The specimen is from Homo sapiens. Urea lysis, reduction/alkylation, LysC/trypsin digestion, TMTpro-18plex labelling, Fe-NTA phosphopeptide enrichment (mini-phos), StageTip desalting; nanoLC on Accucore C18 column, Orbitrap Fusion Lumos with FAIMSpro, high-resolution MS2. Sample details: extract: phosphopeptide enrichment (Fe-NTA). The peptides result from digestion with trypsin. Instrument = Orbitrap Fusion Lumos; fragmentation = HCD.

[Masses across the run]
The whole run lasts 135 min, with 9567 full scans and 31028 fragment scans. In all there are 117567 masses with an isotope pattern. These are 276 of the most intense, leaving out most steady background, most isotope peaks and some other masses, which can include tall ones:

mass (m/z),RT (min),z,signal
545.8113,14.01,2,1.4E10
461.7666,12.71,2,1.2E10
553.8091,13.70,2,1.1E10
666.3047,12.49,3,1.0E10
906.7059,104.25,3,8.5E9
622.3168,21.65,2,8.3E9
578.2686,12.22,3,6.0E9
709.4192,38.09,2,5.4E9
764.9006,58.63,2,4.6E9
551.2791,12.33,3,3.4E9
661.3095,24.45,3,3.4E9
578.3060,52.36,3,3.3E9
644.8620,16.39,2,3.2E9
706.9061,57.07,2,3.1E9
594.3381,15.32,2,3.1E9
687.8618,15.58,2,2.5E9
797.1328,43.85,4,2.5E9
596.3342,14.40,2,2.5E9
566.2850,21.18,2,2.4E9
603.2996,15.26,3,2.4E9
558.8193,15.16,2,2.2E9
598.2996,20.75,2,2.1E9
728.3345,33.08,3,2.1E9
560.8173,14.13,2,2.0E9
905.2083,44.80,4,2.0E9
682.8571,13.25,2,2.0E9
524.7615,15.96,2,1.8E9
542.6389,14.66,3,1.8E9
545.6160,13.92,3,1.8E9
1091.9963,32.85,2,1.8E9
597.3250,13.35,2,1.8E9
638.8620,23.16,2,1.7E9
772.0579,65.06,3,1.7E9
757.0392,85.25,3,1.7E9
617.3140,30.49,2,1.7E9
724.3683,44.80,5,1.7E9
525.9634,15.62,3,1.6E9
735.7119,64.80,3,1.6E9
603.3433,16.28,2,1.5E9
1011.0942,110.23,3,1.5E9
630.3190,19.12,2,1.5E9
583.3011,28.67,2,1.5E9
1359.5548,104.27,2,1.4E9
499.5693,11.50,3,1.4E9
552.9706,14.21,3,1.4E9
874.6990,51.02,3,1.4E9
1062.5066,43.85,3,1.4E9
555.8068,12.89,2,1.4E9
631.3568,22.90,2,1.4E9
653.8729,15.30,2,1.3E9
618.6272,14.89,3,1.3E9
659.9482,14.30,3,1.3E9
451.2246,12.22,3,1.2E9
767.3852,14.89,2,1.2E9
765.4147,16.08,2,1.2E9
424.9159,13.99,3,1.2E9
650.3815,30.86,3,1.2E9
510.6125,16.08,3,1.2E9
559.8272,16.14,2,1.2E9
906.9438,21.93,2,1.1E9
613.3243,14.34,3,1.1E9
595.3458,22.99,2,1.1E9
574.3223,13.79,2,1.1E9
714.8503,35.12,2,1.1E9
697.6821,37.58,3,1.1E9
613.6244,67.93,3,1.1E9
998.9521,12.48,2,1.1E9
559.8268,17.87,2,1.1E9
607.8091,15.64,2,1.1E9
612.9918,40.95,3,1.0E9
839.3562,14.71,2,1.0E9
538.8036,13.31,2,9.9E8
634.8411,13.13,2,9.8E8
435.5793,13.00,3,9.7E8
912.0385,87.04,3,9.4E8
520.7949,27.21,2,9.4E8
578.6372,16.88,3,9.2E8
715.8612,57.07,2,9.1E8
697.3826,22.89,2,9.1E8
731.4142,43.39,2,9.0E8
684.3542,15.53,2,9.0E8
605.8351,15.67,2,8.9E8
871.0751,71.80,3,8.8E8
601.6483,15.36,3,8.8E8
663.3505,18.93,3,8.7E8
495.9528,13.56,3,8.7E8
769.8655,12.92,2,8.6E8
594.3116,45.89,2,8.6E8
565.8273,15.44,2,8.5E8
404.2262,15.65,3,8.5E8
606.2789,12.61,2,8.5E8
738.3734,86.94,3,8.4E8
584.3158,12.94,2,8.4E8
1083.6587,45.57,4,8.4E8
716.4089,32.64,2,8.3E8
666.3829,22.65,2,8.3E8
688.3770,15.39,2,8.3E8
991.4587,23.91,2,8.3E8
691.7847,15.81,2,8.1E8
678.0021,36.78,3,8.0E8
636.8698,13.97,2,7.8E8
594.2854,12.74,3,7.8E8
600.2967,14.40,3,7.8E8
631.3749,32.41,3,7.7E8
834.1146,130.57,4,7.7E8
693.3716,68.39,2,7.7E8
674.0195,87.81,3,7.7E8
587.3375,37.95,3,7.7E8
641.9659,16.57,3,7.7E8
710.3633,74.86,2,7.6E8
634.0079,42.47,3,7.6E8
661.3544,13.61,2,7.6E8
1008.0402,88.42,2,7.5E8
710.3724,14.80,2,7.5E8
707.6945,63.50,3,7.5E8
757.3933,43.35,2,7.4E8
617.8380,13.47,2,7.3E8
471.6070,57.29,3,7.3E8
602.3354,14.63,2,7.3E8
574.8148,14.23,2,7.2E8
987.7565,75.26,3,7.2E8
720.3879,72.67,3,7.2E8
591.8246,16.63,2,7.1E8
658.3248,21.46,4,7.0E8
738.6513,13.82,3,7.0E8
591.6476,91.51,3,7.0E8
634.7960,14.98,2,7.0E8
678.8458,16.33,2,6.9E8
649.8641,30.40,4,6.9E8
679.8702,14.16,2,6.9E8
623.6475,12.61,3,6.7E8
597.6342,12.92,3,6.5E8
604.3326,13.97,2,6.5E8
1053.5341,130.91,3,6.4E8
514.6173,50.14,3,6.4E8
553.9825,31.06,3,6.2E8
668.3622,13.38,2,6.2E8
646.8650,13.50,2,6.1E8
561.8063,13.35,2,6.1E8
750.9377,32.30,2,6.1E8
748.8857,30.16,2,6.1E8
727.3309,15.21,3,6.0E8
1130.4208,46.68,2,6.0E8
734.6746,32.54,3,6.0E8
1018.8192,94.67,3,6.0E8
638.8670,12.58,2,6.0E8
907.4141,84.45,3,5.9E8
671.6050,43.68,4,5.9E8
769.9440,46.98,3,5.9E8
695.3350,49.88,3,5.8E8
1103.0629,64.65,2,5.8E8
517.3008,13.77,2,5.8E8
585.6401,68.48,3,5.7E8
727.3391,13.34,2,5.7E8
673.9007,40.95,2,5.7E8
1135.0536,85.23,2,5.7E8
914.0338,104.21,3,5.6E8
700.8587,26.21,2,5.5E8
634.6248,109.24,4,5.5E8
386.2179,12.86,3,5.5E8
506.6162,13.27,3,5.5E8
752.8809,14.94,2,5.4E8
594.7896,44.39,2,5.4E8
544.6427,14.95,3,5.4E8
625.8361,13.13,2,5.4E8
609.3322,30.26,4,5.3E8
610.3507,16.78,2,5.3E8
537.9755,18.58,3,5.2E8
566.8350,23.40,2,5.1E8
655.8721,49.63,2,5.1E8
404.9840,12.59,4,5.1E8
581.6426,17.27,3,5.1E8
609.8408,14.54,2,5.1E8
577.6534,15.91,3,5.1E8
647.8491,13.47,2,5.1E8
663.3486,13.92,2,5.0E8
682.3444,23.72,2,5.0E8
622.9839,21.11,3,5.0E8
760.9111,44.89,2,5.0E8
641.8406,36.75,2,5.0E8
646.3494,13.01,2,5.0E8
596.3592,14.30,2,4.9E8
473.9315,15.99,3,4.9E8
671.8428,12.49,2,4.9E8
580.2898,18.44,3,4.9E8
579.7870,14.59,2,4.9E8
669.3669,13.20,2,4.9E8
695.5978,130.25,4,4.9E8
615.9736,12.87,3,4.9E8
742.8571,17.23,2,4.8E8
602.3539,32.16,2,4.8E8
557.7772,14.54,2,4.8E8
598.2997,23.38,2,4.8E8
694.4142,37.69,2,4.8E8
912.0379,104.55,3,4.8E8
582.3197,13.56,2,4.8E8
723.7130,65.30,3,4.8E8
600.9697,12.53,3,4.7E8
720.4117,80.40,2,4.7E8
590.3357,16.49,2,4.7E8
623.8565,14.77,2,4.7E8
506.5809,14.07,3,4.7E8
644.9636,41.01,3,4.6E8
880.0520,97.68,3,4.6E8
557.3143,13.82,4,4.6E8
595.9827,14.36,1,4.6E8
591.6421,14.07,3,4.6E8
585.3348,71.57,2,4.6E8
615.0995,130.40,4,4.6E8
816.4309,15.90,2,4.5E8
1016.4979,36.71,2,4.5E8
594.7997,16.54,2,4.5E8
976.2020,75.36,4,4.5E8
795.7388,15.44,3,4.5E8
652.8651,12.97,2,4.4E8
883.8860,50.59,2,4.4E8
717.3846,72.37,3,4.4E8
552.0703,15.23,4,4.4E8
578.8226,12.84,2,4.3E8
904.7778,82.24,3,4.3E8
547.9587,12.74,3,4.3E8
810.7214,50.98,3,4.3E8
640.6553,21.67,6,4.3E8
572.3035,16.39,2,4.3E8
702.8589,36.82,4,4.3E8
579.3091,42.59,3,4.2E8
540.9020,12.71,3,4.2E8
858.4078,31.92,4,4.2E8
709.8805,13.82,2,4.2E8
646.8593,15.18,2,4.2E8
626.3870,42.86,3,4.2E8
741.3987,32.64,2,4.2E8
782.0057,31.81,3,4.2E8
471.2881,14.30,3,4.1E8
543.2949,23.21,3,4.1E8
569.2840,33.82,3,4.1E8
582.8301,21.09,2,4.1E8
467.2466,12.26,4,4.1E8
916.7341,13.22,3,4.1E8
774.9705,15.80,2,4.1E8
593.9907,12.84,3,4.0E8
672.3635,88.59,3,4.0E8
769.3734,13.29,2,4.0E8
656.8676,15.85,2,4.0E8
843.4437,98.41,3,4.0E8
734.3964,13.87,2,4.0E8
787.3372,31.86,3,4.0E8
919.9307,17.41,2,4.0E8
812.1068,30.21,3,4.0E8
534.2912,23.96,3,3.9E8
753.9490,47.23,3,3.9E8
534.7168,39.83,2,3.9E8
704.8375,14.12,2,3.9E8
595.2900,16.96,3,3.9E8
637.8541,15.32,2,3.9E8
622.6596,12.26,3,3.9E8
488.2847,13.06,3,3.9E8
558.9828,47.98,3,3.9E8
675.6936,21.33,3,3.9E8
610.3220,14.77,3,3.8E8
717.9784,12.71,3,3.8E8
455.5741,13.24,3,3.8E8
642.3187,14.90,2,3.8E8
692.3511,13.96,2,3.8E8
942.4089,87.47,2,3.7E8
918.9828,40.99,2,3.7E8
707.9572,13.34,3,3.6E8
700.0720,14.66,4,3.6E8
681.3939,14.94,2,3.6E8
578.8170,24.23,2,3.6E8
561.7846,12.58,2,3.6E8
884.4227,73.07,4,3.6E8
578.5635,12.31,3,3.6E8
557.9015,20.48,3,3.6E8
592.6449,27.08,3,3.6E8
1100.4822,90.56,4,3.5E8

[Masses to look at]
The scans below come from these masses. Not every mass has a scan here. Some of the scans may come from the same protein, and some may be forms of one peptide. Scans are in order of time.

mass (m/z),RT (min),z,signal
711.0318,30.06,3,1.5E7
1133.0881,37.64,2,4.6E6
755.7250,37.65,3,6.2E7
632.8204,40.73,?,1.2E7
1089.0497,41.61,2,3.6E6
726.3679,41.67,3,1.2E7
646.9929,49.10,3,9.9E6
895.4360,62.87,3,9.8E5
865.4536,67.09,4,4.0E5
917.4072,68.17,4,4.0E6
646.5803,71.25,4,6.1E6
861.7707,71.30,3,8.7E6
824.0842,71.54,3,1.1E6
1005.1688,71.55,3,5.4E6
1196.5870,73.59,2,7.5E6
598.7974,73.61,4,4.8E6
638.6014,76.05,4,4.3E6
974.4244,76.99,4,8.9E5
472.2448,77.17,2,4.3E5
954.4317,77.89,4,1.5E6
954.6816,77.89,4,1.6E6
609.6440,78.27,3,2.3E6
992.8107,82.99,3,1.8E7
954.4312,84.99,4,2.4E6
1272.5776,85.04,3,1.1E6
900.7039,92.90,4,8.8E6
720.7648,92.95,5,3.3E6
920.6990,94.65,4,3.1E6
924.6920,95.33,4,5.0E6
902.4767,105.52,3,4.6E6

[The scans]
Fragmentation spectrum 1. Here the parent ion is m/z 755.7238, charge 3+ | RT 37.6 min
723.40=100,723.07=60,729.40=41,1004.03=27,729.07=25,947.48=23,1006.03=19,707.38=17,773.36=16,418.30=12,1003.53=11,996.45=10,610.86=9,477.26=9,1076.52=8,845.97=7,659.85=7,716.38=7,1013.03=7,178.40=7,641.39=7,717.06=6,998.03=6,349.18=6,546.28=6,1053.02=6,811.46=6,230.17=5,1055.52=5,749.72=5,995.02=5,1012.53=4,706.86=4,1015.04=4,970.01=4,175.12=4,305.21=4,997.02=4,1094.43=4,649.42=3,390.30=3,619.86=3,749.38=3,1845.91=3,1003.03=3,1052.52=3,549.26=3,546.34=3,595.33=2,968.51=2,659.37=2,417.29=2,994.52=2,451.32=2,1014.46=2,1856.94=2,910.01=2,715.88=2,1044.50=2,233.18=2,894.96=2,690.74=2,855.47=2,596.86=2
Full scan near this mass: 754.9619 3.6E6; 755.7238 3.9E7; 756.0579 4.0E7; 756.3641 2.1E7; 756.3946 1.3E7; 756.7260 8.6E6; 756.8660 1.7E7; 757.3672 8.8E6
Potential peptides:
* (tmtpro)-GDS(ph)LK(tmtpro)EPTSIAESSR | 99%
From: Palmitoyltransferase ZDHHC5 (ZDHHC5, Q9C0B5)
Peak annotations:
ion	m/z
y1	175.12
intact tag	305.21
y3	349.18
b2	477.26
b3-H3PO4	546.28
b5-H3PO4(2+)	546.34
y5	549.26
b5(2+)	595.33
b6-H3PO4(2+)	610.86
b4-H3PO4	659.37
b6(2+)	659.85
precursor-H3PO4(3+)	723.07
precursor-H3PO4(3+)+i	723.40
y7	749.38
precursor-H2O(3+)	749.72
y12(2+)	811.46
y13-H3PO4(2+)	845.97
y13(2+)	894.96
b12-H3PO4(2+)	910.01
y9	947.48
y10	1076.52

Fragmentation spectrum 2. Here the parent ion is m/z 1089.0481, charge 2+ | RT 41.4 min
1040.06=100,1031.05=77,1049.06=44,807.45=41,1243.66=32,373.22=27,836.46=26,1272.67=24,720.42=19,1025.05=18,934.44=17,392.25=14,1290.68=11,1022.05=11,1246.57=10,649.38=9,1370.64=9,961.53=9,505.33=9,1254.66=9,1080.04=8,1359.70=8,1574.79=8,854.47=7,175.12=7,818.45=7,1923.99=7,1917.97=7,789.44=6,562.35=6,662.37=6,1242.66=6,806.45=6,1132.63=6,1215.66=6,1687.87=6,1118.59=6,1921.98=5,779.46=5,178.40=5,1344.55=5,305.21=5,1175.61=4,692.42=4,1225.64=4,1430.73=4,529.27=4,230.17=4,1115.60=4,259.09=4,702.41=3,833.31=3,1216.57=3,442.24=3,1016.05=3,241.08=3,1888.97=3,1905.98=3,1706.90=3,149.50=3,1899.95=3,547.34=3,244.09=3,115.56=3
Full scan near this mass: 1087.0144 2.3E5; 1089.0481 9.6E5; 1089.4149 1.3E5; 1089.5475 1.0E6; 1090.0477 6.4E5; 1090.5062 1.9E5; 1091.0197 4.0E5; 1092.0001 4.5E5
Potential peptides:
* (tmtpro)-SLGSASPGPGQPPLSS(ph)PTR | 95%
From: Palmitoyltransferase ZDHHC5 (ZDHHC5, Q9C0B5)
Peak annotations:
ion	m/z
y1	175.12
intact tag	305.21
y3	373.22
b1	392.25
y4-H3PO4	442.24
b2	505.33
y5-H3PO4	529.27
b3	562.35
b4	649.38
a5	692.42
b5-H2O	702.41
b5	720.42
a6	779.46
b6-H2O	789.44
b6	807.45
y8-H3PO4	836.46
y8	934.44
b8	961.53
precursor-H3PO4(2+)	1040.06
precursor-H2O(2+)	1080.04
b10	1115.60
y11-H3PO4	1118.59
y12-H3PO4	1175.61
a11	1215.66
y11	1216.57
b11-H2O	1225.64
b11	1243.66
y13-H3PO4	1272.67
y14-H3PO4	1359.70
y13	1370.64
y15-H3PO4	1430.73
y17-H3PO4	1574.79
y18-H3PO4	1687.87
b16-H3PO4	1706.90

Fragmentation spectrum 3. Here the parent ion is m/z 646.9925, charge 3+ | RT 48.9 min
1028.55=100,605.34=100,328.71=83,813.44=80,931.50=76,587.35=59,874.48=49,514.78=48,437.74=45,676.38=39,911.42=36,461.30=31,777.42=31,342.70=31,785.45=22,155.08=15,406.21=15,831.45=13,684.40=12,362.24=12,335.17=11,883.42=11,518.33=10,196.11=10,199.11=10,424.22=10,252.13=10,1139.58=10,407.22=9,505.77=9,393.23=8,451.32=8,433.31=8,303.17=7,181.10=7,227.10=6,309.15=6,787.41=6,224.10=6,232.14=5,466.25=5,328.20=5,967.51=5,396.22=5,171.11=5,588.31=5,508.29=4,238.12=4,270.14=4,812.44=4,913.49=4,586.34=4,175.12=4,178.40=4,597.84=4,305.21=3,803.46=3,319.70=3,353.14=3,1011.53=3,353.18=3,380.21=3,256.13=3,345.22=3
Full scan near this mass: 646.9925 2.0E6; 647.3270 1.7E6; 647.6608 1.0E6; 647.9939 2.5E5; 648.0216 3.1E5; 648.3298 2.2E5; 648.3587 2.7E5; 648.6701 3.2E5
Potential peptides:
* (tmtpro)-GVGS(ph)PEPGPTAPYLGR | 99%
From: Palmitoyltransferase ZDHHC5 (ZDHHC5, Q9C0B5)
Peak annotations:
ion	m/z
int. PG	155.08
int. LG	171.11
y1	175.12
int. PT-H2O	181.10
int. PT	199.11
int. PE	227.10
y2	232.14
int. GPT-H2O	238.12
int. PGP	252.13
int. GPT	256.13
int. PTA	270.14
y5(2+)	303.17
intact tag	305.21
y3	345.22
int. PGPT	353.18
b1	362.24
y7-H2O(2+)	380.21
int. PGPTA	424.22
a2	433.31
y8(2+)	437.74
b2	461.30
y9(2+)	466.25
y10-H2O(2+)	505.77
y4	508.29
y10(2+)	514.78
b3	518.33
b4-H3PO4	587.35
y5-NH3	588.31
y5	605.34
y6	676.38
b5-H3PO4	684.40
y7	777.42
b6-H3PO4	813.44
y8	874.48
a6	883.42
b6	911.42
y9-H2O	913.49
y9	931.50
b8-H3PO4	967.51
y10-NH3	1011.53
y10	1028.55
y11-H2O	1139.58

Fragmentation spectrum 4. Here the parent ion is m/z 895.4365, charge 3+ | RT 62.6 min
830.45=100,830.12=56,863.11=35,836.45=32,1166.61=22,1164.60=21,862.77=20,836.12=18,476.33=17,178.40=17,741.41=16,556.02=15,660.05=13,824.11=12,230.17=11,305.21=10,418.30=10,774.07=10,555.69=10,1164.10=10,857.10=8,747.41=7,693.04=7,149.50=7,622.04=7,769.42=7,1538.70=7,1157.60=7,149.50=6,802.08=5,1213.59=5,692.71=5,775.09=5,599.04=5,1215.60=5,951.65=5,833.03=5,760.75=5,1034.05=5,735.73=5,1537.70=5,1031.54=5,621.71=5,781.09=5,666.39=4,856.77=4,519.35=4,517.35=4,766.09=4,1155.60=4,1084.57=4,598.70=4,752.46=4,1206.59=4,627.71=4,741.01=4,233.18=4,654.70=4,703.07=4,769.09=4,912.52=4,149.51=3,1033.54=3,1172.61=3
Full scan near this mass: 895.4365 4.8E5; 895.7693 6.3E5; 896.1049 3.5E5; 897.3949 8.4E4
Potential peptides:
* (tmtpro)-LTK(tmtpro)PK(tmtpro)S(ph)DESDEDT(ph)F | 45%
* (tmtpro)-LTK(tmtpro)PK(tmtpro)S(ph)DES(ph)DEDTF | 40%
* (tmtpro)-LTK(tmtpro)PK(tmtpro)SDES(ph)DEDT(ph)F | 5%
Positional isomers that this scan does not fully resolve.
From: UDP-sugar transporter protein SLC35A5 (SLC35A5, Q9BS91)
Peak annotations, taking the likeliest candidate:
ion	m/z
intact tag	305.21
b1	418.30
b3(2+)	476.33
b2	519.35
b5(2+)	741.01
b7-H3PO4(2+)	833.03
precursor-H3PO4(3+)	862.77
precursor-H3PO4(3+)+i	863.11
b3	951.65

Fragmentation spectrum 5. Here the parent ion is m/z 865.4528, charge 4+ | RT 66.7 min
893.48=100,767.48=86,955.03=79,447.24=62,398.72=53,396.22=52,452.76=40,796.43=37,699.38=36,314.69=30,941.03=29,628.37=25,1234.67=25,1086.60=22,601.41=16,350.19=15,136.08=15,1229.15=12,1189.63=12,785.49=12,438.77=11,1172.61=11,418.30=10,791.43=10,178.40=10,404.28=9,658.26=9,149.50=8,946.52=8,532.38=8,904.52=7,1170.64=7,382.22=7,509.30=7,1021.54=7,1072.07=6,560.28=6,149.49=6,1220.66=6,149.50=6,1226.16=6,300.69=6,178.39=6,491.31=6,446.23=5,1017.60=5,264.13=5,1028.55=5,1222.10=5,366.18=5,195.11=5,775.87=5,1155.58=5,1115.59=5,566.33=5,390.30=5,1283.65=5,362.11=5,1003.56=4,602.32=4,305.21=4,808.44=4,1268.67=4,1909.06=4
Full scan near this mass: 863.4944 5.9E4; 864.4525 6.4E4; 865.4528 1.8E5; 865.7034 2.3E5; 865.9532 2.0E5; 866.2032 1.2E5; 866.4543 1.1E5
Potential peptides:
* (tmtpro)-VSHYIINSSGPRPPVPPS(ph)PAQPPPGVSPSR | 99%
From: Adapter molecule crk (CRK, P46108)
Peak annotations:
ion	m/z
imm Y	136.08
int. PP	195.11
intact tag	305.21
b3(2+)	314.69
y7(2+)	350.19
int. PPS(ph)	362.11
b4(2+)	396.22
y8(2+)	398.72
b1	404.28
y4	446.23
y9(2+)	447.24
b5(2+)	452.76
b2	491.31
b6(2+)	509.30
b7(2+)	566.33
y6	602.32
b3	628.37
int. PPS(ph)PAQ	658.26
y7	699.38
y15(2+)	775.87
b4	791.43
y8	796.43
b12(2+)	808.44
y9	893.48
b5	904.52
b15-NH3(2+)	946.52
b15(2+)	955.03
b16(2+)	1003.56
b6	1017.60
y10	1021.54
y21-H3PO4(2+)	1028.55
y22-H3PO4(2+)	1072.07
b18-H3PO4(2+)	1086.60
y23-H3PO4(2+)	1115.59
b20-H3PO4(2+)	1170.64
y12-NH3	1172.61
y12	1189.63
y25-H3PO4(2+)	1229.15
b21-H3PO4(2+)	1234.67
b21(2+)	1283.65
b15	1909.06

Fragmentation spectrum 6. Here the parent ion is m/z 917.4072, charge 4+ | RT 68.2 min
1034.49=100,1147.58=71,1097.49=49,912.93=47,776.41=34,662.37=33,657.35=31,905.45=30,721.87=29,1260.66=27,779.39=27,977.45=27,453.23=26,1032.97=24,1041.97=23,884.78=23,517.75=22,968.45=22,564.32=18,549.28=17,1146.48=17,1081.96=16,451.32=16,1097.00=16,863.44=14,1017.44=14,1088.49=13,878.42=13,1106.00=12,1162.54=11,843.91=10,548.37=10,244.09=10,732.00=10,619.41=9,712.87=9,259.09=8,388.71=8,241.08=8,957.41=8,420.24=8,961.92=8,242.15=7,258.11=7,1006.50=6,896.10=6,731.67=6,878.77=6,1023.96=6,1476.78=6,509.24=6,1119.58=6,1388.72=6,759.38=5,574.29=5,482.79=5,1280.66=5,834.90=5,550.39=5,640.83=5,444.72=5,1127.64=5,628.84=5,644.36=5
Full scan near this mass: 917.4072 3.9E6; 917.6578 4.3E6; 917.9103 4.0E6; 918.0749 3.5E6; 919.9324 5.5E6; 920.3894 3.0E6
Potential peptides:
* (tmtpro)-DELNEELIQEES(ph)S(ph)EDEGEYEEVRK(tmtpro) | 99%
From: Ribosome quality control complex subunit NEMF (NEMF, O60524)
Peak annotations:
ion	m/z
int. EE-H2O	241.08
int. IQ	242.15
int. NE	244.09
int. QE	258.11
int. EE	259.09
b1	420.24
y1	451.32
y5(2+)	482.79
b2	549.28
y6(2+)	564.32
y7(2+)	628.84
b3-H2O	644.36
y8(2+)	657.35
b3	662.37
y9-H2O(2+)	712.87
y9(2+)	721.87
b4-NH3	759.38
b4	776.41
y10(2+)	779.39
y11-H2O(2+)	834.90
y11(2+)	843.91
y12-H3PO4(2+)	878.42
b5	905.45
y13-H3PO4(2+)	961.92
a6	1006.50
b6	1034.49
a7	1119.58
y6	1127.64
b7	1147.58
b8	1260.66
b9	1388.72

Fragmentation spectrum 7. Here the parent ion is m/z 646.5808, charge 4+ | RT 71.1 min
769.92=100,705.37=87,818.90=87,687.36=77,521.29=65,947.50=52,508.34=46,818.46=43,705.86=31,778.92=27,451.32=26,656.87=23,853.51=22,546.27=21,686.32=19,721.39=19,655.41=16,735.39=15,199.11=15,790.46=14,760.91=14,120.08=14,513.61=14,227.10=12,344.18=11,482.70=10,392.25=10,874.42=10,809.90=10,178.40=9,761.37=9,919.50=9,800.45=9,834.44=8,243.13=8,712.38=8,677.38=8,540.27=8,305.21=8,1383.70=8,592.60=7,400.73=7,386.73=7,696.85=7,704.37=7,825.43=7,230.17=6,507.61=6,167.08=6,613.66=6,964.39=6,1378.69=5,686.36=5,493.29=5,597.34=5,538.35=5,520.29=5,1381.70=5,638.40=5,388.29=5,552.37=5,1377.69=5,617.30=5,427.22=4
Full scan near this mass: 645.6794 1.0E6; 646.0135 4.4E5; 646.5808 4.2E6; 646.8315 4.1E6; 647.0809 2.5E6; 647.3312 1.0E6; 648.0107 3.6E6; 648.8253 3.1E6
Potential peptides:
* (tmtpro)-SEPSLEPESFRS(ph)PTFGK(tmtpro) | 90%
* (tmtpro)-SEPSLEPES(ph)FRSPTFGK(tmtpro) | 10%
Positional isomers that this scan does not fully resolve.
From: Palmitoyltransferase ZDHHC5 (ZDHHC5, Q9C0B5)
Peak annotations, taking the likeliest candidate:
ion	m/z
imm F	120.08
int. PT	199.11
int. EP	227.10
int. LE	243.13
intact tag	305.21
b1	392.25
int. EPSL	427.22
y1	451.32
a2	493.29
y2	508.34
b2	521.29
y11(3+)	546.27
int. PESFR	617.30
y3	655.41
y9-H3PO4(2+)	656.87
a4	677.38
b4-H2O	687.36
y9-H2O(2+)	696.85
b4	705.37
y9(2+)	705.86
y10-H3PO4(2+)	721.39
y10-H2O(2+)	761.37
y11-H3PO4(2+)	769.92
a5	790.46
b5-H2O	800.45
y11-H2O(2+)	809.90
b5	818.46
y11(2+)	818.90
y12-H3PO4(2+)	834.44
y5	853.51
y12-H2O(2+)	874.42
a6	919.50
b6	947.50

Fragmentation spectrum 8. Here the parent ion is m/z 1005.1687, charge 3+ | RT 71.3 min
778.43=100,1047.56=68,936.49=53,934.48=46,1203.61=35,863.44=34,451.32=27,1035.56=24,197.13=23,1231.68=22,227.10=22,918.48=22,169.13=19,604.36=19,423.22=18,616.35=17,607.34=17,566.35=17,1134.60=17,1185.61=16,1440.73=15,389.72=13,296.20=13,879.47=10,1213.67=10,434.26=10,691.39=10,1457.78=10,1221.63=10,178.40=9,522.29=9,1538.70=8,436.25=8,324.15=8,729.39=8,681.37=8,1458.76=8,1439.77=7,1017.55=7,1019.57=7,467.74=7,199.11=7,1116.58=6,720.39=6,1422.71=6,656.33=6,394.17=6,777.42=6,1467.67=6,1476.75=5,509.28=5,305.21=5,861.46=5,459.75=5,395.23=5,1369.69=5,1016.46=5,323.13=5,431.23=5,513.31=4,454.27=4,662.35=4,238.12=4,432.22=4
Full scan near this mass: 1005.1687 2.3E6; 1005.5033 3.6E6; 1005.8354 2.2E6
Potential peptides:
* (tmtpro)-EGLSGDALSSPS(ph)APEPVVGTPDDK(tmtpro) | 65%
* (tmtpro)-EGLSGDALSS(ph)PSAPEPVVGTPDDK(tmtpro) | 25%
* (tmtpro)-EGLSGDALSSPSAPEPVVGT(ph)PDDK(tmtpro) | 10%
Positional isomers that this scan does not fully resolve.
From: SEC14-like protein 1 (SEC14L1, Q92503)
Peak annotations, taking the likeliest candidate:
ion	m/z
int. PV-CO	169.13
int. PV	197.13
int. TP	199.11
int. PE	227.10
int. PVV	296.20
intact tag	305.21
int. PEP	324.15
y4(2+)	389.72
int. PEPV	423.22
y5-H2O(2+)	431.23
b1	434.26
y1	451.32
int. PVVGT	454.27
y6-H2O(2+)	459.75
y7-H2O(2+)	509.28
int. PEPVV	522.29
y2	566.35
b3	604.36
y9-H2O(2+)	607.34
y9(2+)	616.35
y3	681.37
b4	691.39
y11-H2O(2+)	720.39
y11(2+)	729.39
y4	778.43
y5-H2O	861.46
b6	863.44
y5	879.47
y6-H2O	918.48
b7	934.48
y6	936.49
y7-H2O	1017.55
a8	1019.57
y7	1035.56
b8	1047.56
b9-H2O	1116.58
b9	1134.60
b10-H2O	1203.61
y9-H2O	1213.67
b10	1221.63
y9	1231.68
y11-H2O	1439.77
y11	1457.78
b12-H2O	1467.67
b13-H2O	1538.70

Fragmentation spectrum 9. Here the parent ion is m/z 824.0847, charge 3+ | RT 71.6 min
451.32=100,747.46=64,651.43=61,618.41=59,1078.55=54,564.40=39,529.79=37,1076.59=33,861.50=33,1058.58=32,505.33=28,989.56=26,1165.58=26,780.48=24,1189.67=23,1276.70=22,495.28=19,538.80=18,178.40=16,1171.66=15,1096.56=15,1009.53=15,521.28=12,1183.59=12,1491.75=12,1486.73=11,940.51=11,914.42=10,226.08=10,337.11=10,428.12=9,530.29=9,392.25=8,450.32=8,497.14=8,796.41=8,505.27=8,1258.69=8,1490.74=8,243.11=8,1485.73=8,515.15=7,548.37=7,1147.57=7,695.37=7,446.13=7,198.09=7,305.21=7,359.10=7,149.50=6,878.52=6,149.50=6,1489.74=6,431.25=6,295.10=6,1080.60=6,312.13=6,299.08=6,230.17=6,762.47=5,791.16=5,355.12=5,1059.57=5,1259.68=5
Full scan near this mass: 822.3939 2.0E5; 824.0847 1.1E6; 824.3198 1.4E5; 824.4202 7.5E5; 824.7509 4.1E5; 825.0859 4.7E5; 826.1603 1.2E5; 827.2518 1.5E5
Potential peptides:
* (tmtpro)-SLLENQSLSSS(ph)C(cam)ESLK(tmtpro) | 98%
From: Golgin subfamily B member 1 (GOLGB1, Q14789)
Peak annotations:
ion	m/z
int. NQ	243.11
intact tag	305.21
b1	392.25
y1	451.32
y6-H3PO4(2+)	505.27
b2	505.33
y2	564.40
b3	618.41
y3	651.43
b4	747.46
y4-H2O	762.47
y4	780.48
b5	861.50
y5	940.51
b6	989.56
y6-H3PO4	1009.53
b7-H2O	1058.58
b7-NH3	1059.57
b7	1076.59
y7-H3PO4	1096.56
b8-H2O	1171.66
y8-H3PO4	1183.59
b8	1189.67
b9-H2O	1258.69
b9-NH3	1259.68
b9	1276.70

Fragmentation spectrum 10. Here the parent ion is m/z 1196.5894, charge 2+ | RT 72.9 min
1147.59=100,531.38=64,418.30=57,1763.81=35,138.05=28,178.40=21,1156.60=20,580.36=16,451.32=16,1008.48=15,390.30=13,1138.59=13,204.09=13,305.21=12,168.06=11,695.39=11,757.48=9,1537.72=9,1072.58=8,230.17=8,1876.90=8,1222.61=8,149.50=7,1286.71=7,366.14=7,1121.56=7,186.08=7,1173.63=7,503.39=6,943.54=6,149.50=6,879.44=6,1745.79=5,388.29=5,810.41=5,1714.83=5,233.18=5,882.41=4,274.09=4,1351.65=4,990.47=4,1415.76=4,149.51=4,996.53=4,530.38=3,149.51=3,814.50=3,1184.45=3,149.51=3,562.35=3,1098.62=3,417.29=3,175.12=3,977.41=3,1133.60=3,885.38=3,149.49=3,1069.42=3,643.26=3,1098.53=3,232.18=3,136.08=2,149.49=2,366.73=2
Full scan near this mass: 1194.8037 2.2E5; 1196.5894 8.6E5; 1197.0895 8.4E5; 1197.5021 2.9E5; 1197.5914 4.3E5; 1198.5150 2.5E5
Potential peptides:
* (tmtpro)-LLPEGEETLES(ph)DDEK(tmtpro) | 99%
From: UPF0690 protein C1orf52 (C1orf52, Q8N6N3)
Peak annotations:
ion	m/z
intact tag	305.21
a1	390.30
b1	418.30
y1	451.32
a2	503.39
b2	531.38
y2-H2O	562.35
y2	580.36
int. PEGEET	643.26
y3	695.39
b4	757.48
y4	810.41
b5	814.50
y5-H3PO4	879.44
y13-H3PO4(2+)	882.41
b6	943.54
y5	977.41
y6-H3PO4	1008.48
b7	1072.58
y7-H3PO4	1121.56
precursor-H3PO4(2+)	1147.59
b8	1173.63
y8-H3PO4	1222.61
b9	1286.71
y9-H3PO4	1351.65
b10	1415.76
y11-H3PO4	1537.72
b13-H3PO4	1714.83
y13-H3PO4	1763.81
y14-H3PO4	1876.90

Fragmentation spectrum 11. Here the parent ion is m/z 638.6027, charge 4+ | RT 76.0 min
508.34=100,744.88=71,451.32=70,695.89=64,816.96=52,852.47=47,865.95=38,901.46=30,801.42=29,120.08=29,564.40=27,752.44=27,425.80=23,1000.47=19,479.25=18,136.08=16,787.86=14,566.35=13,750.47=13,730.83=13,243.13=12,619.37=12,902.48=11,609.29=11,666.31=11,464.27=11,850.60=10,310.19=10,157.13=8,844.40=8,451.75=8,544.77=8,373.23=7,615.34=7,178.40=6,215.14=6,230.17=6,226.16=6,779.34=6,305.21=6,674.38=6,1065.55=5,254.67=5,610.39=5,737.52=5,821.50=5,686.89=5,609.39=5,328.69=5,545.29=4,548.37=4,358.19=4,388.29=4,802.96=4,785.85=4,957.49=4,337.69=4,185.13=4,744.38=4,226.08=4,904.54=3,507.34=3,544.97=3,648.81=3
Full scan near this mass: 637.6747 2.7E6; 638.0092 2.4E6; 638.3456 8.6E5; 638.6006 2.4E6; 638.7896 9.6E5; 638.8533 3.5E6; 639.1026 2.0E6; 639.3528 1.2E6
Potential peptides:
* (tmtpro)-K(tmtpro)LPS(ph)DSGDLEALEGK(tmtpro) | 98%
From: Ribosome quality control complex subunit NEMF (NEMF, O60524)
Peak annotations:
ion	m/z
int. AL-CO	157.13
int. AL	185.13
int. LE-CO	215.14
y1(2+)	226.16
int. LE	243.13
y2(2+)	254.67
intact tag	305.21
y3-H2O(2+)	310.19
b2(2+)	425.80
y1	451.32
y2	508.34
b5-H3PO4(2+)	566.35
b5(2+)	615.34
y3-H2O	619.37
b8-H3PO4(2+)	695.89
b1	737.52
b8(2+)	744.88
y4	750.47
b9-H3PO4(2+)	752.44
b9(2+)	801.42
b10-H3PO4(2+)	816.96
y5	821.50
b2	850.60
b11-H3PO4(2+)	852.47
b10(2+)	865.95
b11(2+)	901.46

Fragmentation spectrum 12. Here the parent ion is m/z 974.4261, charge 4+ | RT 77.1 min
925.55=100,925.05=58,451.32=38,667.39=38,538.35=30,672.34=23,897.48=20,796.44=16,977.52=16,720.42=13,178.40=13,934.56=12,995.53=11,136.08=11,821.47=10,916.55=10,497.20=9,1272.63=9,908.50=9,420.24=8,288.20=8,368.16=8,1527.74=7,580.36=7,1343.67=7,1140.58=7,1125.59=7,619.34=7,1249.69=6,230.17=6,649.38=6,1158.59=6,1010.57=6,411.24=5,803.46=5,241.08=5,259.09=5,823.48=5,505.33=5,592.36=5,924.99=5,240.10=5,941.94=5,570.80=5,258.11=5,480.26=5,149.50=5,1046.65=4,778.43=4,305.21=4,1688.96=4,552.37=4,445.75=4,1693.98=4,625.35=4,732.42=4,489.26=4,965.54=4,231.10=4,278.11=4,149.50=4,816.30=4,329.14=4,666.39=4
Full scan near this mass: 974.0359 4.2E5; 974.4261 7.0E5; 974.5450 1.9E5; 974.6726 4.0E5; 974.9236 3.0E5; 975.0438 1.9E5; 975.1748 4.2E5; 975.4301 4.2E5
Potential peptides:
* (tmtpro)-SLSQTSSYNASMADS(ph)PGEES(ph)FEDLTEESK(tmtpro) | 70%
* (tmtpro)-SLSQTSSYNAS(ph)MADS(ph)PGEESFEDLTEESK(tmtpro) | 15%
* (tmtpro)-SLSQTSSYNAS(ph)MADSPGEES(ph)FEDLTEESK(tmtpro) | 10%
Positional isomers that this scan does not fully resolve.
From: Protein FAN (NSMAF, Q92636)
Peak annotations, taking the likeliest candidate:
ion	m/z
imm Y	136.08
int. TE	231.10
int. EE-H2O	241.08
int. EE	259.09
int. YN	278.11
intact tag	305.21
y1	451.32
b2	505.33
y2	538.35
b3	592.36
y3-H2O	649.38
y3	667.39
b4	720.42
y4-H2O	778.43
y4	796.44
b5-H2O	803.46
b5	821.47
y5	897.48
b6	908.50
y14-H3PO4(2+)	941.94
b7-H2O	977.52
b7	995.53
y6	1010.57
y7	1125.59
b8-H2O	1140.58
b8	1158.59
b9	1272.63
b10	1343.67

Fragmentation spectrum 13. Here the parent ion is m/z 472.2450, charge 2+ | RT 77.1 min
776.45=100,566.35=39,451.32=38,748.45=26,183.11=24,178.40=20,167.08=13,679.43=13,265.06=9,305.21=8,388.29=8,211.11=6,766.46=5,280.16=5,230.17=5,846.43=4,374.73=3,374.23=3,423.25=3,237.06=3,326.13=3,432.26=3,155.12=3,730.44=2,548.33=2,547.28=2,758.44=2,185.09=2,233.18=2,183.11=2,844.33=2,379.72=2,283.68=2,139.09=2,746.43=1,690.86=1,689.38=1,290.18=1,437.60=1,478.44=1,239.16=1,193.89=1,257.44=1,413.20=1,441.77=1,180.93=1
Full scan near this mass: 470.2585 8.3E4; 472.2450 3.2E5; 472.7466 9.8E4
Potential peptides: unidentified

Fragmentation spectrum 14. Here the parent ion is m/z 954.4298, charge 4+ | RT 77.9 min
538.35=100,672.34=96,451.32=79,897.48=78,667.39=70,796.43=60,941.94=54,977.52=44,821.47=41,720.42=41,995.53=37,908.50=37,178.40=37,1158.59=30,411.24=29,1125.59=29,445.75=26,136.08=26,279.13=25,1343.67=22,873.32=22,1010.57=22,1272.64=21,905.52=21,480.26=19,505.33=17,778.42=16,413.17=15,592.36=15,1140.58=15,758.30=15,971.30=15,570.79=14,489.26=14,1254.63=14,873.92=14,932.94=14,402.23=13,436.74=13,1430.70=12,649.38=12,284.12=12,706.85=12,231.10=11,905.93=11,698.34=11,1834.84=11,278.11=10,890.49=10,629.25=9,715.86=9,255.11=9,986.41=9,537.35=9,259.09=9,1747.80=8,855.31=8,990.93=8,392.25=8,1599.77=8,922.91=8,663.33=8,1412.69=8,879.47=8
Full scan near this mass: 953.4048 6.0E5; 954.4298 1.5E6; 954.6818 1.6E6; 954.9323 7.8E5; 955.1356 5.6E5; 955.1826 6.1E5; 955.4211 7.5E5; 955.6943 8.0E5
Potential peptides:
* (tmtpro)-SLSQTSSYNASMADSPGEES(ph)FEDLTEESK(tmtpro) | 98%
From: Protein FAN (NSMAF, Q92636)
Peak annotations:
ion	m/z
imm Y	136.08
int. TE	231.10
int. EE	259.09
int. YN	278.11
int. PGE	284.12
b1	392.25
int. PGEE	413.17
y1	451.32
b2	505.33
y2	538.35
b3	592.36
y3-H2O	649.38
y3	667.39
b4	720.42
y4-H2O	778.42
y4	796.43
b5	821.47
y5-H2O	879.47
b6-H2O	890.49
y5	897.48
b6	908.50
y14-H3PO4(2+)	941.94
b7-H2O	977.52
y14(2+)	990.93
b7	995.53
y6	1010.57
y7	1125.59
b8-H2O	1140.58
b8	1158.59
y8	1254.63
b9	1272.64
b10	1343.67
b11-H2O	1412.69
b11	1430.70
y11-H3PO4	1599.77
b14	1747.80
b15	1834.84

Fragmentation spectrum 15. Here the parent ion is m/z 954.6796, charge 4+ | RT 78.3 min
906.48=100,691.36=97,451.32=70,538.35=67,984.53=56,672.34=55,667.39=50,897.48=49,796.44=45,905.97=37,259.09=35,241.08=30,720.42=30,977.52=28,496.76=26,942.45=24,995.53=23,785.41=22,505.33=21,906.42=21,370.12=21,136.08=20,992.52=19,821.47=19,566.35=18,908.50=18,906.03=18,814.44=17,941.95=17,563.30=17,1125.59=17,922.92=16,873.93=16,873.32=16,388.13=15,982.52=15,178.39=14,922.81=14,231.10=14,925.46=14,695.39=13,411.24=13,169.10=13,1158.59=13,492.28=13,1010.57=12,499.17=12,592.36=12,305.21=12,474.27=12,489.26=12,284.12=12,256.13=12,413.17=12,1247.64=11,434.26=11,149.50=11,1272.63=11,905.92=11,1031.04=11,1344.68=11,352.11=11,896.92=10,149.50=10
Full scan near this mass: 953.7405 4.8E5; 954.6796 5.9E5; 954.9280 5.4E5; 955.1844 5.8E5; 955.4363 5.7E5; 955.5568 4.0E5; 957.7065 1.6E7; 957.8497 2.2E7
Potential peptides:
* (tmtpro)-SLSQTSSYNASMADS(ph)PGEESFEDLTEESK(tmtpro) with an M+1 precursor | 45%
* (tmtpro)-SLSQTSSYNASMADSPGEES(ph)FEDLTEESK(tmtpro) with an M+1 precursor | 40%
* (tmtpro)-SLSQTSSYNAS(ph)MADSPGEESFEDLTEESK(tmtpro) with an M+1 precursor | 10%
Positional isomers that this scan does not fully resolve.
From: Protein FAN (NSMAF, Q92636)
Peak annotations, taking the likeliest candidate:
ion	m/z
imm Y	136.08
int. PGE	284.12
intact tag	305.21
int. PGEE	413.17
y1	451.32
b2	505.33
y2	538.35
y7(2+)	563.30
b3	592.36
y3	667.39
b4	720.42
y4	796.44
b5	821.47
y5	897.48
b6	908.50
y14-H2O(2+)	941.95
y14-H2O(2+)+i	942.45
b7-H2O	977.52
b7	995.53
y6	1010.57
y7	1125.59
b8	1158.59
b9	1272.63

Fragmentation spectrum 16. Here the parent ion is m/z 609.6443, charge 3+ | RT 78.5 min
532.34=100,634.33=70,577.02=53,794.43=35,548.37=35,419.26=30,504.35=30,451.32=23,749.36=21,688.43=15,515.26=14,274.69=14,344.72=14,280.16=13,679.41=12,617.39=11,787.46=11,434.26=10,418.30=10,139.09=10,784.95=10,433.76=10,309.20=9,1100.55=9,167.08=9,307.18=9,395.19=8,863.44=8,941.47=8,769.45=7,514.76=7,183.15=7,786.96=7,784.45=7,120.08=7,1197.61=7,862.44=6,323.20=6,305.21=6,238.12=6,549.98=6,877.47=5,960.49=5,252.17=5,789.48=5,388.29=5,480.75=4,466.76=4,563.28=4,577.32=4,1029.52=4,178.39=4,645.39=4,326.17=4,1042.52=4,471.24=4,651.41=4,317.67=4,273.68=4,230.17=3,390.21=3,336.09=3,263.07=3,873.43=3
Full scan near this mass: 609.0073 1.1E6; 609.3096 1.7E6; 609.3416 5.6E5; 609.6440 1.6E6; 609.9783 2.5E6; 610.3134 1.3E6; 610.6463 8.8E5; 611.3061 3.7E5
Potential peptides: unassigned

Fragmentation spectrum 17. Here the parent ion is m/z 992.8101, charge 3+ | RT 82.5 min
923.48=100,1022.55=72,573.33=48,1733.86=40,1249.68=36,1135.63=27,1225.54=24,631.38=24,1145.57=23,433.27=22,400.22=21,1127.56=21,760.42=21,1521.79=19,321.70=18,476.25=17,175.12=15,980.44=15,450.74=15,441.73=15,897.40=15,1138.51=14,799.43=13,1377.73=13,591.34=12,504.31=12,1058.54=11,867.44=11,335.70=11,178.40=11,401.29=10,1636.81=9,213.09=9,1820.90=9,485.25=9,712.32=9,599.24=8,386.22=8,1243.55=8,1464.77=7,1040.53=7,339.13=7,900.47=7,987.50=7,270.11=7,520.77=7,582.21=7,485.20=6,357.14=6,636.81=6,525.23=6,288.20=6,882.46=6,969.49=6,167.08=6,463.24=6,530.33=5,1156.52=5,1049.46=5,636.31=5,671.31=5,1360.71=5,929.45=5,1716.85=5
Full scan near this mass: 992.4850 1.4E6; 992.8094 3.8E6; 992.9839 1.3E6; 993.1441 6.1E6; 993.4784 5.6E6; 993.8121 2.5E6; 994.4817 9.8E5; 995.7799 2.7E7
Potential peptides:
* (tmtpro)-QAS(ph)PETSASPDGSQNLVYETELLR | 99%
From: Golgin subfamily B member 1 (GOLGB1, Q14789)
Peak annotations:
ion	m/z
y1	175.12
int. PD	213.09
int. PDG	270.11
y2	288.20
int. SPDG	357.14
y3	401.29
b1	433.27
int. PDGSQ	485.20
b2	504.31
y4	530.33
b3-H3PO4	573.33
int. PDGSQN	599.24
y5	631.38
b3	671.31
y6	760.42
b5-H3PO4	799.43
y15(2+)	867.44
b5	897.40
b6-H3PO4	900.47
y7	923.48
b6-H2O	980.44
b7-H3PO4	987.50
y8	1022.55
b8-H3PO4	1058.54
y9	1135.63
b8-H2O	1138.51
b9-H3PO4	1145.57
b8	1156.52
b9-H2O	1225.54
b9	1243.55
y10	1249.68
y11-NH3	1360.71
y11	1377.73
y12	1464.77
y13	1521.79
y14	1636.81
y15-NH3	1716.85
y15	1733.86
y16	1820.90

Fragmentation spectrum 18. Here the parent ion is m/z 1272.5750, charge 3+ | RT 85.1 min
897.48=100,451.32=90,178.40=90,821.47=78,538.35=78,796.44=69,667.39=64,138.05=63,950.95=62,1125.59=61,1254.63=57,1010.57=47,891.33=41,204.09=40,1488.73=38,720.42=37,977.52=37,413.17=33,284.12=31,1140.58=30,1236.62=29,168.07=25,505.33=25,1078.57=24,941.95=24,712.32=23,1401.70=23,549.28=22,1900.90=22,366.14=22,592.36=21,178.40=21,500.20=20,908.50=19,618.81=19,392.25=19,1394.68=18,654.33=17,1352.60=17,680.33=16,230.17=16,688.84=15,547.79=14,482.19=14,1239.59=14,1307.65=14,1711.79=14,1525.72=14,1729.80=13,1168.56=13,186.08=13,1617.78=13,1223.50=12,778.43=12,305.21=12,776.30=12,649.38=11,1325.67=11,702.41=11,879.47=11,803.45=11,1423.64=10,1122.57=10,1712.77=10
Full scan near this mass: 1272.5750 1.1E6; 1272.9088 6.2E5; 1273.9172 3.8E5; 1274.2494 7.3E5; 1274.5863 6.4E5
Potential peptides:
* (tmtpro)-SLSQTSS(ph)YNASMADSPGEESFEDLTEESK(tmtpro) with an M+1 precursor | 95%
* (tmtpro)-SLSQTS(ph)SYNASMADSPGEESFEDLTEESK(tmtpro) with an M+1 precursor | 5%
Positional isomers that this scan does not fully resolve.
From: Protein FAN (NSMAF, Q92636)
Peak annotations, taking the likeliest candidate:
ion	m/z
int. PGE	284.12
intact tag	305.21
b1	392.25
int. PGEE	413.17
y1	451.32
int. PGEES	500.20
b2	505.33
y2	538.35
b3	592.36
y8-H2O(2+)	618.81
y3-H2O	649.38
y3	667.39
b4-H2O	702.41
b4	720.42
y4-H2O	778.43
y4	796.44
b5-H2O	803.45
b5	821.47
y5-H2O	879.47
y5	897.48
b6	908.50
y14-H2O(2+)	941.95
y14(2+)	950.95
b7-H3PO4	977.52
y6	1010.57
y7	1125.59
b8-H3PO4	1140.58
y8-H2O	1236.62
precursor-H3PO4(3+)	1239.59
y8	1254.63
b10-H3PO4	1325.67
b9	1352.60
y9	1401.70
b10	1423.64
y10	1488.73
y11	1617.78
b14-H3PO4	1729.80
y14	1900.90

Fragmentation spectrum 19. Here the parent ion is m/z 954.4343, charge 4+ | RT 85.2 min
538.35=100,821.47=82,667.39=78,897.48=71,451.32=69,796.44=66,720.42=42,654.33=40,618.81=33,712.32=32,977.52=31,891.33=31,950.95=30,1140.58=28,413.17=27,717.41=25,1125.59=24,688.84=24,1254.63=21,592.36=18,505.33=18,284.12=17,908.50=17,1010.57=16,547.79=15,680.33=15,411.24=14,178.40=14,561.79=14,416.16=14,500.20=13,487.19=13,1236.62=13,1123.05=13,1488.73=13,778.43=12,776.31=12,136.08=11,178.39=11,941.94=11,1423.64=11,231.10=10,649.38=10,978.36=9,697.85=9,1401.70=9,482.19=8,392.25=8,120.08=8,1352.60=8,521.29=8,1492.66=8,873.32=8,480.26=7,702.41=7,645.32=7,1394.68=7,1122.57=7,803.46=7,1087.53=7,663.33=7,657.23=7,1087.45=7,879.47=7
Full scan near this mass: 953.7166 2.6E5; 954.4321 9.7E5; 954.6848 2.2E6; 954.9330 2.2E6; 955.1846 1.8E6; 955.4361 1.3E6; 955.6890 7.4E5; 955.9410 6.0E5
Same precursor as scan 14, but 7 min later. A modification may sit on another residue here, which would move the fragments between the two sites. Recurring here: scan 14's y1, y2, y3, y4, y5, y6, y7 and y8.
Potential peptides:
* (tmtpro)-SLSQTSS(ph)YNASMADSPGEESFEDLTEESK(tmtpro) | 95%
From: Protein FAN (NSMAF, Q92636)
Peak annotations:
ion	m/z
imm F	120.08
imm Y	136.08
int. TE	231.10
int. PGE	284.12
b1	392.25
int. PGEE	413.17
y1	451.32
int. PGEES	500.20
b2	505.33
y2	538.35
b3	592.36
y8-H2O(2+)	618.81
y3-H2O	649.38
y3	667.39
b4-H2O	702.41
b4	720.42
y4-H2O	778.43
y4	796.44
b5-H2O	803.46
b5	821.47
y5-H2O	879.47
y5	897.48
b6	908.50
y14-H2O(2+)	941.94
y14(2+)	950.95
b7-H3PO4	977.52
y6	1010.57
y7	1125.59
b8-H3PO4	1140.58
y8-H2O	1236.62
y8	1254.63
b9	1352.60
y9	1401.70
b10	1423.64
y10	1488.73
b11-H2O	1492.66

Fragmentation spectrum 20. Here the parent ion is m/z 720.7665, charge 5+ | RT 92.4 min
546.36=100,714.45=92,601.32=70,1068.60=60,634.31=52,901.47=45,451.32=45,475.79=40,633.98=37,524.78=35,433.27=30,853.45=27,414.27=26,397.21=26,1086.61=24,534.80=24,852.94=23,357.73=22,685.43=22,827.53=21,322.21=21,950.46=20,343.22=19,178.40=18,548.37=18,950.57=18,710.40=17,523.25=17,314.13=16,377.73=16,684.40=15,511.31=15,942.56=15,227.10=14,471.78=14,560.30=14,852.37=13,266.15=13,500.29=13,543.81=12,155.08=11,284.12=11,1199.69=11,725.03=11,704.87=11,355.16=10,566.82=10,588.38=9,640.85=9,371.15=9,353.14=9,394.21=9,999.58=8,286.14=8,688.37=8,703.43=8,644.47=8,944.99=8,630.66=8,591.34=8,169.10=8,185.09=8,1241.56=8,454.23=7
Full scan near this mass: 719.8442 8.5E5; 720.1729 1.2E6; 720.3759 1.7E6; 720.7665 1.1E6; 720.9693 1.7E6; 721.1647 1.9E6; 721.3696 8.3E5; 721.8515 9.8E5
Potential peptides:
* (tmtpro)-QLPALDGSLMGPESPPAQEEEAPVS(ph)PHK(tmtpro) | 99%
From: Protein KRI1 homolog (KRI1, Q8N9T8)
Peak annotations:
ion	m/z
int. GP	155.08
int. PA	169.10
int. SP	185.09
int. PE	227.10
int. PPA	266.15
int. GPE	284.12
int. LDG	286.14
int. PES	314.13
y3(2+)	343.22
int. GPES	371.15
y4-H3PO4(2+)	377.73
int. PPAQ	394.21
int. PALD	397.21
b1	433.27
y1	451.32
int. PALDG	454.23
y6-H3PO4(2+)	475.79
y7-H3PO4(2+)	511.31
int. PPAQE	523.25
y6(2+)	524.78
b2	546.36
y7(2+)	560.30
y2	588.38
y14(3+)	633.98
y27(5+)	634.31
y3	685.43
y10-H3PO4(2+)	704.87
b4	714.45
b5	827.53
y13-H3PO4(2+)	852.94
y13-H3PO4(2+)+i	853.45
y14-H3PO4(2+)	901.47
b6	942.56
y15-H3PO4(2+)	944.99
y14(2+)	950.46
y6-H3PO4	950.57
b7	999.58
b8-H2O	1068.60
b8	1086.61
b9	1199.69

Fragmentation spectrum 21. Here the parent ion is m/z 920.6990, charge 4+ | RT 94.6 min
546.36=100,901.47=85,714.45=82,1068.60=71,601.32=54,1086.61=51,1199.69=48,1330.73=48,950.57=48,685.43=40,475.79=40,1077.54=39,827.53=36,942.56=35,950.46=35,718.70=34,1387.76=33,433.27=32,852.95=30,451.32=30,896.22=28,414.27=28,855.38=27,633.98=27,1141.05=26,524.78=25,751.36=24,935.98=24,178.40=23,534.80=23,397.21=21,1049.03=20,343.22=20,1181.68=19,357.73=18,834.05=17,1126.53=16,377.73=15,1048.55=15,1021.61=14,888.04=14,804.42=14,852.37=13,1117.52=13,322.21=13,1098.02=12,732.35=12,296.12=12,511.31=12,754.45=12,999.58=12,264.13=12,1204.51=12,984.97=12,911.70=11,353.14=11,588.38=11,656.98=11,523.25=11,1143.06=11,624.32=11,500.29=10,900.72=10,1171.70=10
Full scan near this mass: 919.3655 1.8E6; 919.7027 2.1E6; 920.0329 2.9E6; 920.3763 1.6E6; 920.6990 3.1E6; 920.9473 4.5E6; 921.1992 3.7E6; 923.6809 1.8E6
Relative to scan 20, this peptide measures about 79.97 Da heavier. Shared peaks include scan 20's b9, y1, y2, y3, y3(2+), y6(2+), y14(2+) and y14(3+).
Potential peptides:
* (tmtpro)-QLPALDGSLMGPES(ph)PPAQEEEAPVS(ph)PHK(tmtpro) | 99%
From: Protein KRI1 homolog (KRI1, Q8N9T8)
Peak annotations:
ion	m/z
y3(2+)	343.22
y4-H3PO4(2+)	377.73
int. PALD	397.21
b1	433.27
y1	451.32
y6-H3PO4(2+)	475.79
y7-H3PO4(2+)	511.31
int. PPAQE	523.25
y6(2+)	524.78
b2	546.36
y2	588.38
y14(3+)	633.98
y3	685.43
b4	714.45
y4-H3PO4	754.45
y12-H3PO4(2+)	804.42
b5	827.53
y13-H3PO4(2+)	852.95
y14-H3PO4(2+)	901.47
b6	942.56
y14(2+)	950.46
y6-H3PO4	950.57
y15-H3PO4(2+)	984.97
b7	999.58
y7-H3PO4	1021.61
y6	1048.55
b8-H2O	1068.60
b8	1086.61
y17-H3PO4(2+)	1098.02
y18-H3PO4(2+)	1126.53
a9	1171.70
b9-H2O	1181.68
b9	1199.69
b10	1330.73
b11	1387.76

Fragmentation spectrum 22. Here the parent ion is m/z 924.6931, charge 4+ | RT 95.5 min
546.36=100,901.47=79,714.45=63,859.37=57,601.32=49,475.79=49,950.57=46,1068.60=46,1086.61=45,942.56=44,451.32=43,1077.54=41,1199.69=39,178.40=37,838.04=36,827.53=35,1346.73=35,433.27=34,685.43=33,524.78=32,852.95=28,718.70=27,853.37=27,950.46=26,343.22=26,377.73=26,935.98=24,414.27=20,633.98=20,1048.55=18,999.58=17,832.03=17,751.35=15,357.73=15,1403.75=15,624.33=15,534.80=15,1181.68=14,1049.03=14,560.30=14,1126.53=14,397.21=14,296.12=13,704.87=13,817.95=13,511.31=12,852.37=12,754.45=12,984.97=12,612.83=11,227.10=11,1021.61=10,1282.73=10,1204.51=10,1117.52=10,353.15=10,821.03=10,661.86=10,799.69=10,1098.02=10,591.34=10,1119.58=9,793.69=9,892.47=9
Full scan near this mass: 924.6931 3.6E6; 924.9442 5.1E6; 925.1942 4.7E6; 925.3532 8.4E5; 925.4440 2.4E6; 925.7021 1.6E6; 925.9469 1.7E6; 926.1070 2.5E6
Against scan 21, the neutral mass is about 15.98 Da heavier. Shared peaks include scan 21's b9, y1, y3, y3(2+), y6, y6(2+), y14(2+) and y14(3+). Moved by the same mass: that scan's b10 to 1346.73, b11 to 1403.75.
Potential peptides:
* (tmtpro)-QLPALDGSLM(ox)GPES(ph)PPAQEEEAPVS(ph)PHK(tmtpro) | 99%
From: Protein KRI1 homolog (KRI1, Q8N9T8)
Peak annotations:
ion	m/z
int. PE	227.10
y3(2+)	343.22
y4-H3PO4(2+)	377.73
int. PALD	397.21
b1	433.27
y1	451.32
y6-H3PO4(2+)	475.79
y7-H3PO4(2+)	511.31
y6(2+)	524.78
b2	546.36
y7(2+)	560.30
y14(3+)	633.98
y3	685.43
y10-H3PO4(2+)	704.87
b4	714.45
y4-H3PO4	754.45
b5	827.53
y13-H3PO4(2+)	852.95
y14-H3PO4(2+)	901.47
b6	942.56
y14(2+)	950.46
y6-H3PO4	950.57
y15-H3PO4(2+)	984.97
b7	999.58
y7-H3PO4	1021.61
y6	1048.55
b8-H2O	1068.60
b8	1086.61
y17-H3PO4(2+)	1098.02
y7	1119.58
y18-H3PO4(2+)	1126.53
b9-H2O	1181.68
b9	1199.69
b10-CH4SO	1282.73
b10	1346.73
b11	1403.75

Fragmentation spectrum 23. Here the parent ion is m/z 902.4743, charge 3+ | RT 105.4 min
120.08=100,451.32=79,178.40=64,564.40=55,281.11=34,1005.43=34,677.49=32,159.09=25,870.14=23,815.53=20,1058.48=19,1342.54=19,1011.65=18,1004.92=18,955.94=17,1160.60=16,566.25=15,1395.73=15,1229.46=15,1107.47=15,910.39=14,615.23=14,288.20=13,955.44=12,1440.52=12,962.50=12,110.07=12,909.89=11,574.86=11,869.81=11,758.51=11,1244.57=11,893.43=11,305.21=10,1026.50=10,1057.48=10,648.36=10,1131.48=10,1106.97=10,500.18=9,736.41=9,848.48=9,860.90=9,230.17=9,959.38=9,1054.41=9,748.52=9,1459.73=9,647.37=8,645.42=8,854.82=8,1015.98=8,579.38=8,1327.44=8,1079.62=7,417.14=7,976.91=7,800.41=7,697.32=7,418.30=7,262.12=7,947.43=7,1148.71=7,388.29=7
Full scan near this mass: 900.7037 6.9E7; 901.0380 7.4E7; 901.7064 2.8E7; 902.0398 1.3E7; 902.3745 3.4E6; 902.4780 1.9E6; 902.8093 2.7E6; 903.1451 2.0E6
Potential peptides:
* (tmtpro)-IINLGPVHPGPLS(ph)PEPQPM(ox)GVR | 90%
From: Type 1 phosphatidylinositol 4,5-bisphosphate 4-phosphatase (PIP4P1, Q86T03)
Peak annotations:
ion	m/z
imm H	110.07
intact tag	305.21
b1	418.30
b8(2+)	574.86
b3	645.42
y7-CH4SO	736.41
b4	758.51
y7	800.41
b5	815.53
y9-CH4SO	962.50
b7	1011.65
y9	1026.50
b8	1148.71
y14-H3PO4	1459.73

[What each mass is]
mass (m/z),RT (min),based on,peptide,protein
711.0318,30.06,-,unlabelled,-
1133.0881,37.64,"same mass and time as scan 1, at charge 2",(tmtpro)-GDS(ph)LK(tmtpro)EPTSIAESSR,ZDHHC5
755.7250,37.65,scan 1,(tmtpro)-GDS(ph)LK(tmtpro)EPTSIAESSR,ZDHHC5
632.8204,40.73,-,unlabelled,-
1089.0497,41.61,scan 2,(tmtpro)-SLGSASPGPGQPPLSS(ph)PTR,ZDHHC5
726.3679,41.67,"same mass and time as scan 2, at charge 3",(tmtpro)-SLGSASPGPGQPPLSS(ph)PTR,ZDHHC5
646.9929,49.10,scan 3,(tmtpro)-GVGS(ph)PEPGPTAPYLGR,ZDHHC5
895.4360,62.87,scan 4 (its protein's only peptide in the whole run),(tmtpro)-LTK(tmtpro)PK(tmtpro)S(ph)DESDEDT(ph)F (site uncertain),SLC35A5 (rests on one peptide)
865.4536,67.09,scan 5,(tmtpro)-VSHYIINSSGPRPPVPPS(ph)PAQPPPGVSPSR,CRK
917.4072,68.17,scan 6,(tmtpro)-DELNEELIQEES(ph)S(ph)EDEGEYEEVRK(tmtpro),NEMF
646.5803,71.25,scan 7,(tmtpro)-SEPSLEPESFRS(ph)PTFGK(tmtpro) (site uncertain),ZDHHC5
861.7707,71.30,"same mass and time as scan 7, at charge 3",(tmtpro)-SEPSLEPESFRS(ph)PTFGK(tmtpro) (site uncertain),ZDHHC5
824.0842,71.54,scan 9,(tmtpro)-SLLENQSLSSS(ph)C(cam)ESLK(tmtpro),GOLGB1
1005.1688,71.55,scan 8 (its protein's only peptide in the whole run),(tmtpro)-EGLSGDALSSPS(ph)APEPVVGTPDDK(tmtpro) (site uncertain),SEC14L1 (rests on one peptide)
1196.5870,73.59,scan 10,(tmtpro)-LLPEGEETLES(ph)DDEK(tmtpro),C1orf52
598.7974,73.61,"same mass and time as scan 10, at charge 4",(tmtpro)-LLPEGEETLES(ph)DDEK(tmtpro),C1orf52
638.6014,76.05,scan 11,(tmtpro)-K(tmtpro)LPS(ph)DSGDLEALEGK(tmtpro),NEMF
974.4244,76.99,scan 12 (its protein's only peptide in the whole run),(tmtpro)-SLSQTSSYNASMADS(ph)PGEES(ph)FEDLTEESK(tmtpro) (site uncertain),NSMAF (rests on one peptide)
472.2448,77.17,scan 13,unlabelled,-
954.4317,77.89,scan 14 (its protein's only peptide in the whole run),(tmtpro)-SLSQTSSYNASMADSPGEES(ph)FEDLTEESK(tmtpro),NSMAF (rests on one peptide)
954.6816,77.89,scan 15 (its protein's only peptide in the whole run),(tmtpro)-SLSQTSSYNASMADS(ph)PGEESFEDLTEESK(tmtpro) with an M+1 precursor (site uncertain),NSMAF (rests on one peptide)
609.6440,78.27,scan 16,unlabelled,-
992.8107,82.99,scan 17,(tmtpro)-QAS(ph)PETSASPDGSQNLVYETELLR,GOLGB1
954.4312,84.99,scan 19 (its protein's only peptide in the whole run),(tmtpro)-SLSQTSS(ph)YNASMADSPGEESFEDLTEESK(tmtpro),NSMAF (rests on one peptide)
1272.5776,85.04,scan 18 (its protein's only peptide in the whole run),(tmtpro)-SLSQTSS(ph)YNASMADSPGEESFEDLTEESK(tmtpro) with an M+1 precursor (site uncertain),NSMAF (rests on one peptide)
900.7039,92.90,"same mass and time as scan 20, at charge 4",(tmtpro)-QLPALDGSLMGPESPPAQEEEAPVS(ph)PHK(tmtpro),KRI1
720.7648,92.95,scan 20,(tmtpro)-QLPALDGSLMGPESPPAQEEEAPVS(ph)PHK(tmtpro),KRI1
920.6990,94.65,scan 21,(tmtpro)-QLPALDGSLMGPES(ph)PPAQEEEAPVS(ph)PHK(tmtpro),KRI1
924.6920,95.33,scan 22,(tmtpro)-QLPALDGSLM(ox)GPES(ph)PPAQEEEAPVS(ph)PHK(tmtpro),KRI1
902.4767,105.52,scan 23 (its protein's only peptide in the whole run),(tmtpro)-IINLGPVHPGPLS(ph)PEPQPM(ox)GVR,PIP4P1 (rests on one peptide)

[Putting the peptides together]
- Scans 1, 2, 3 and 7: 4 peptides of Palmitoyltransferase ZDHHC5 (ZDHHC5, Q9C0B5). These scans cover residues 378-392, 398-414, 618-633 and 679-697 of its 715 residues.
- Scans 6 and 11: 2 peptides of Ribosome quality control complex subunit NEMF (NEMF, O60524). These scans cover residues 736-759 and 828-842 of its 1076 residues.
- Scans 9 and 17: 2 peptides of Golgin subfamily B member 1 (GOLGB1, Q14789). These scans cover residues 1558-1573 and 3008-3031 of its 3259 residues.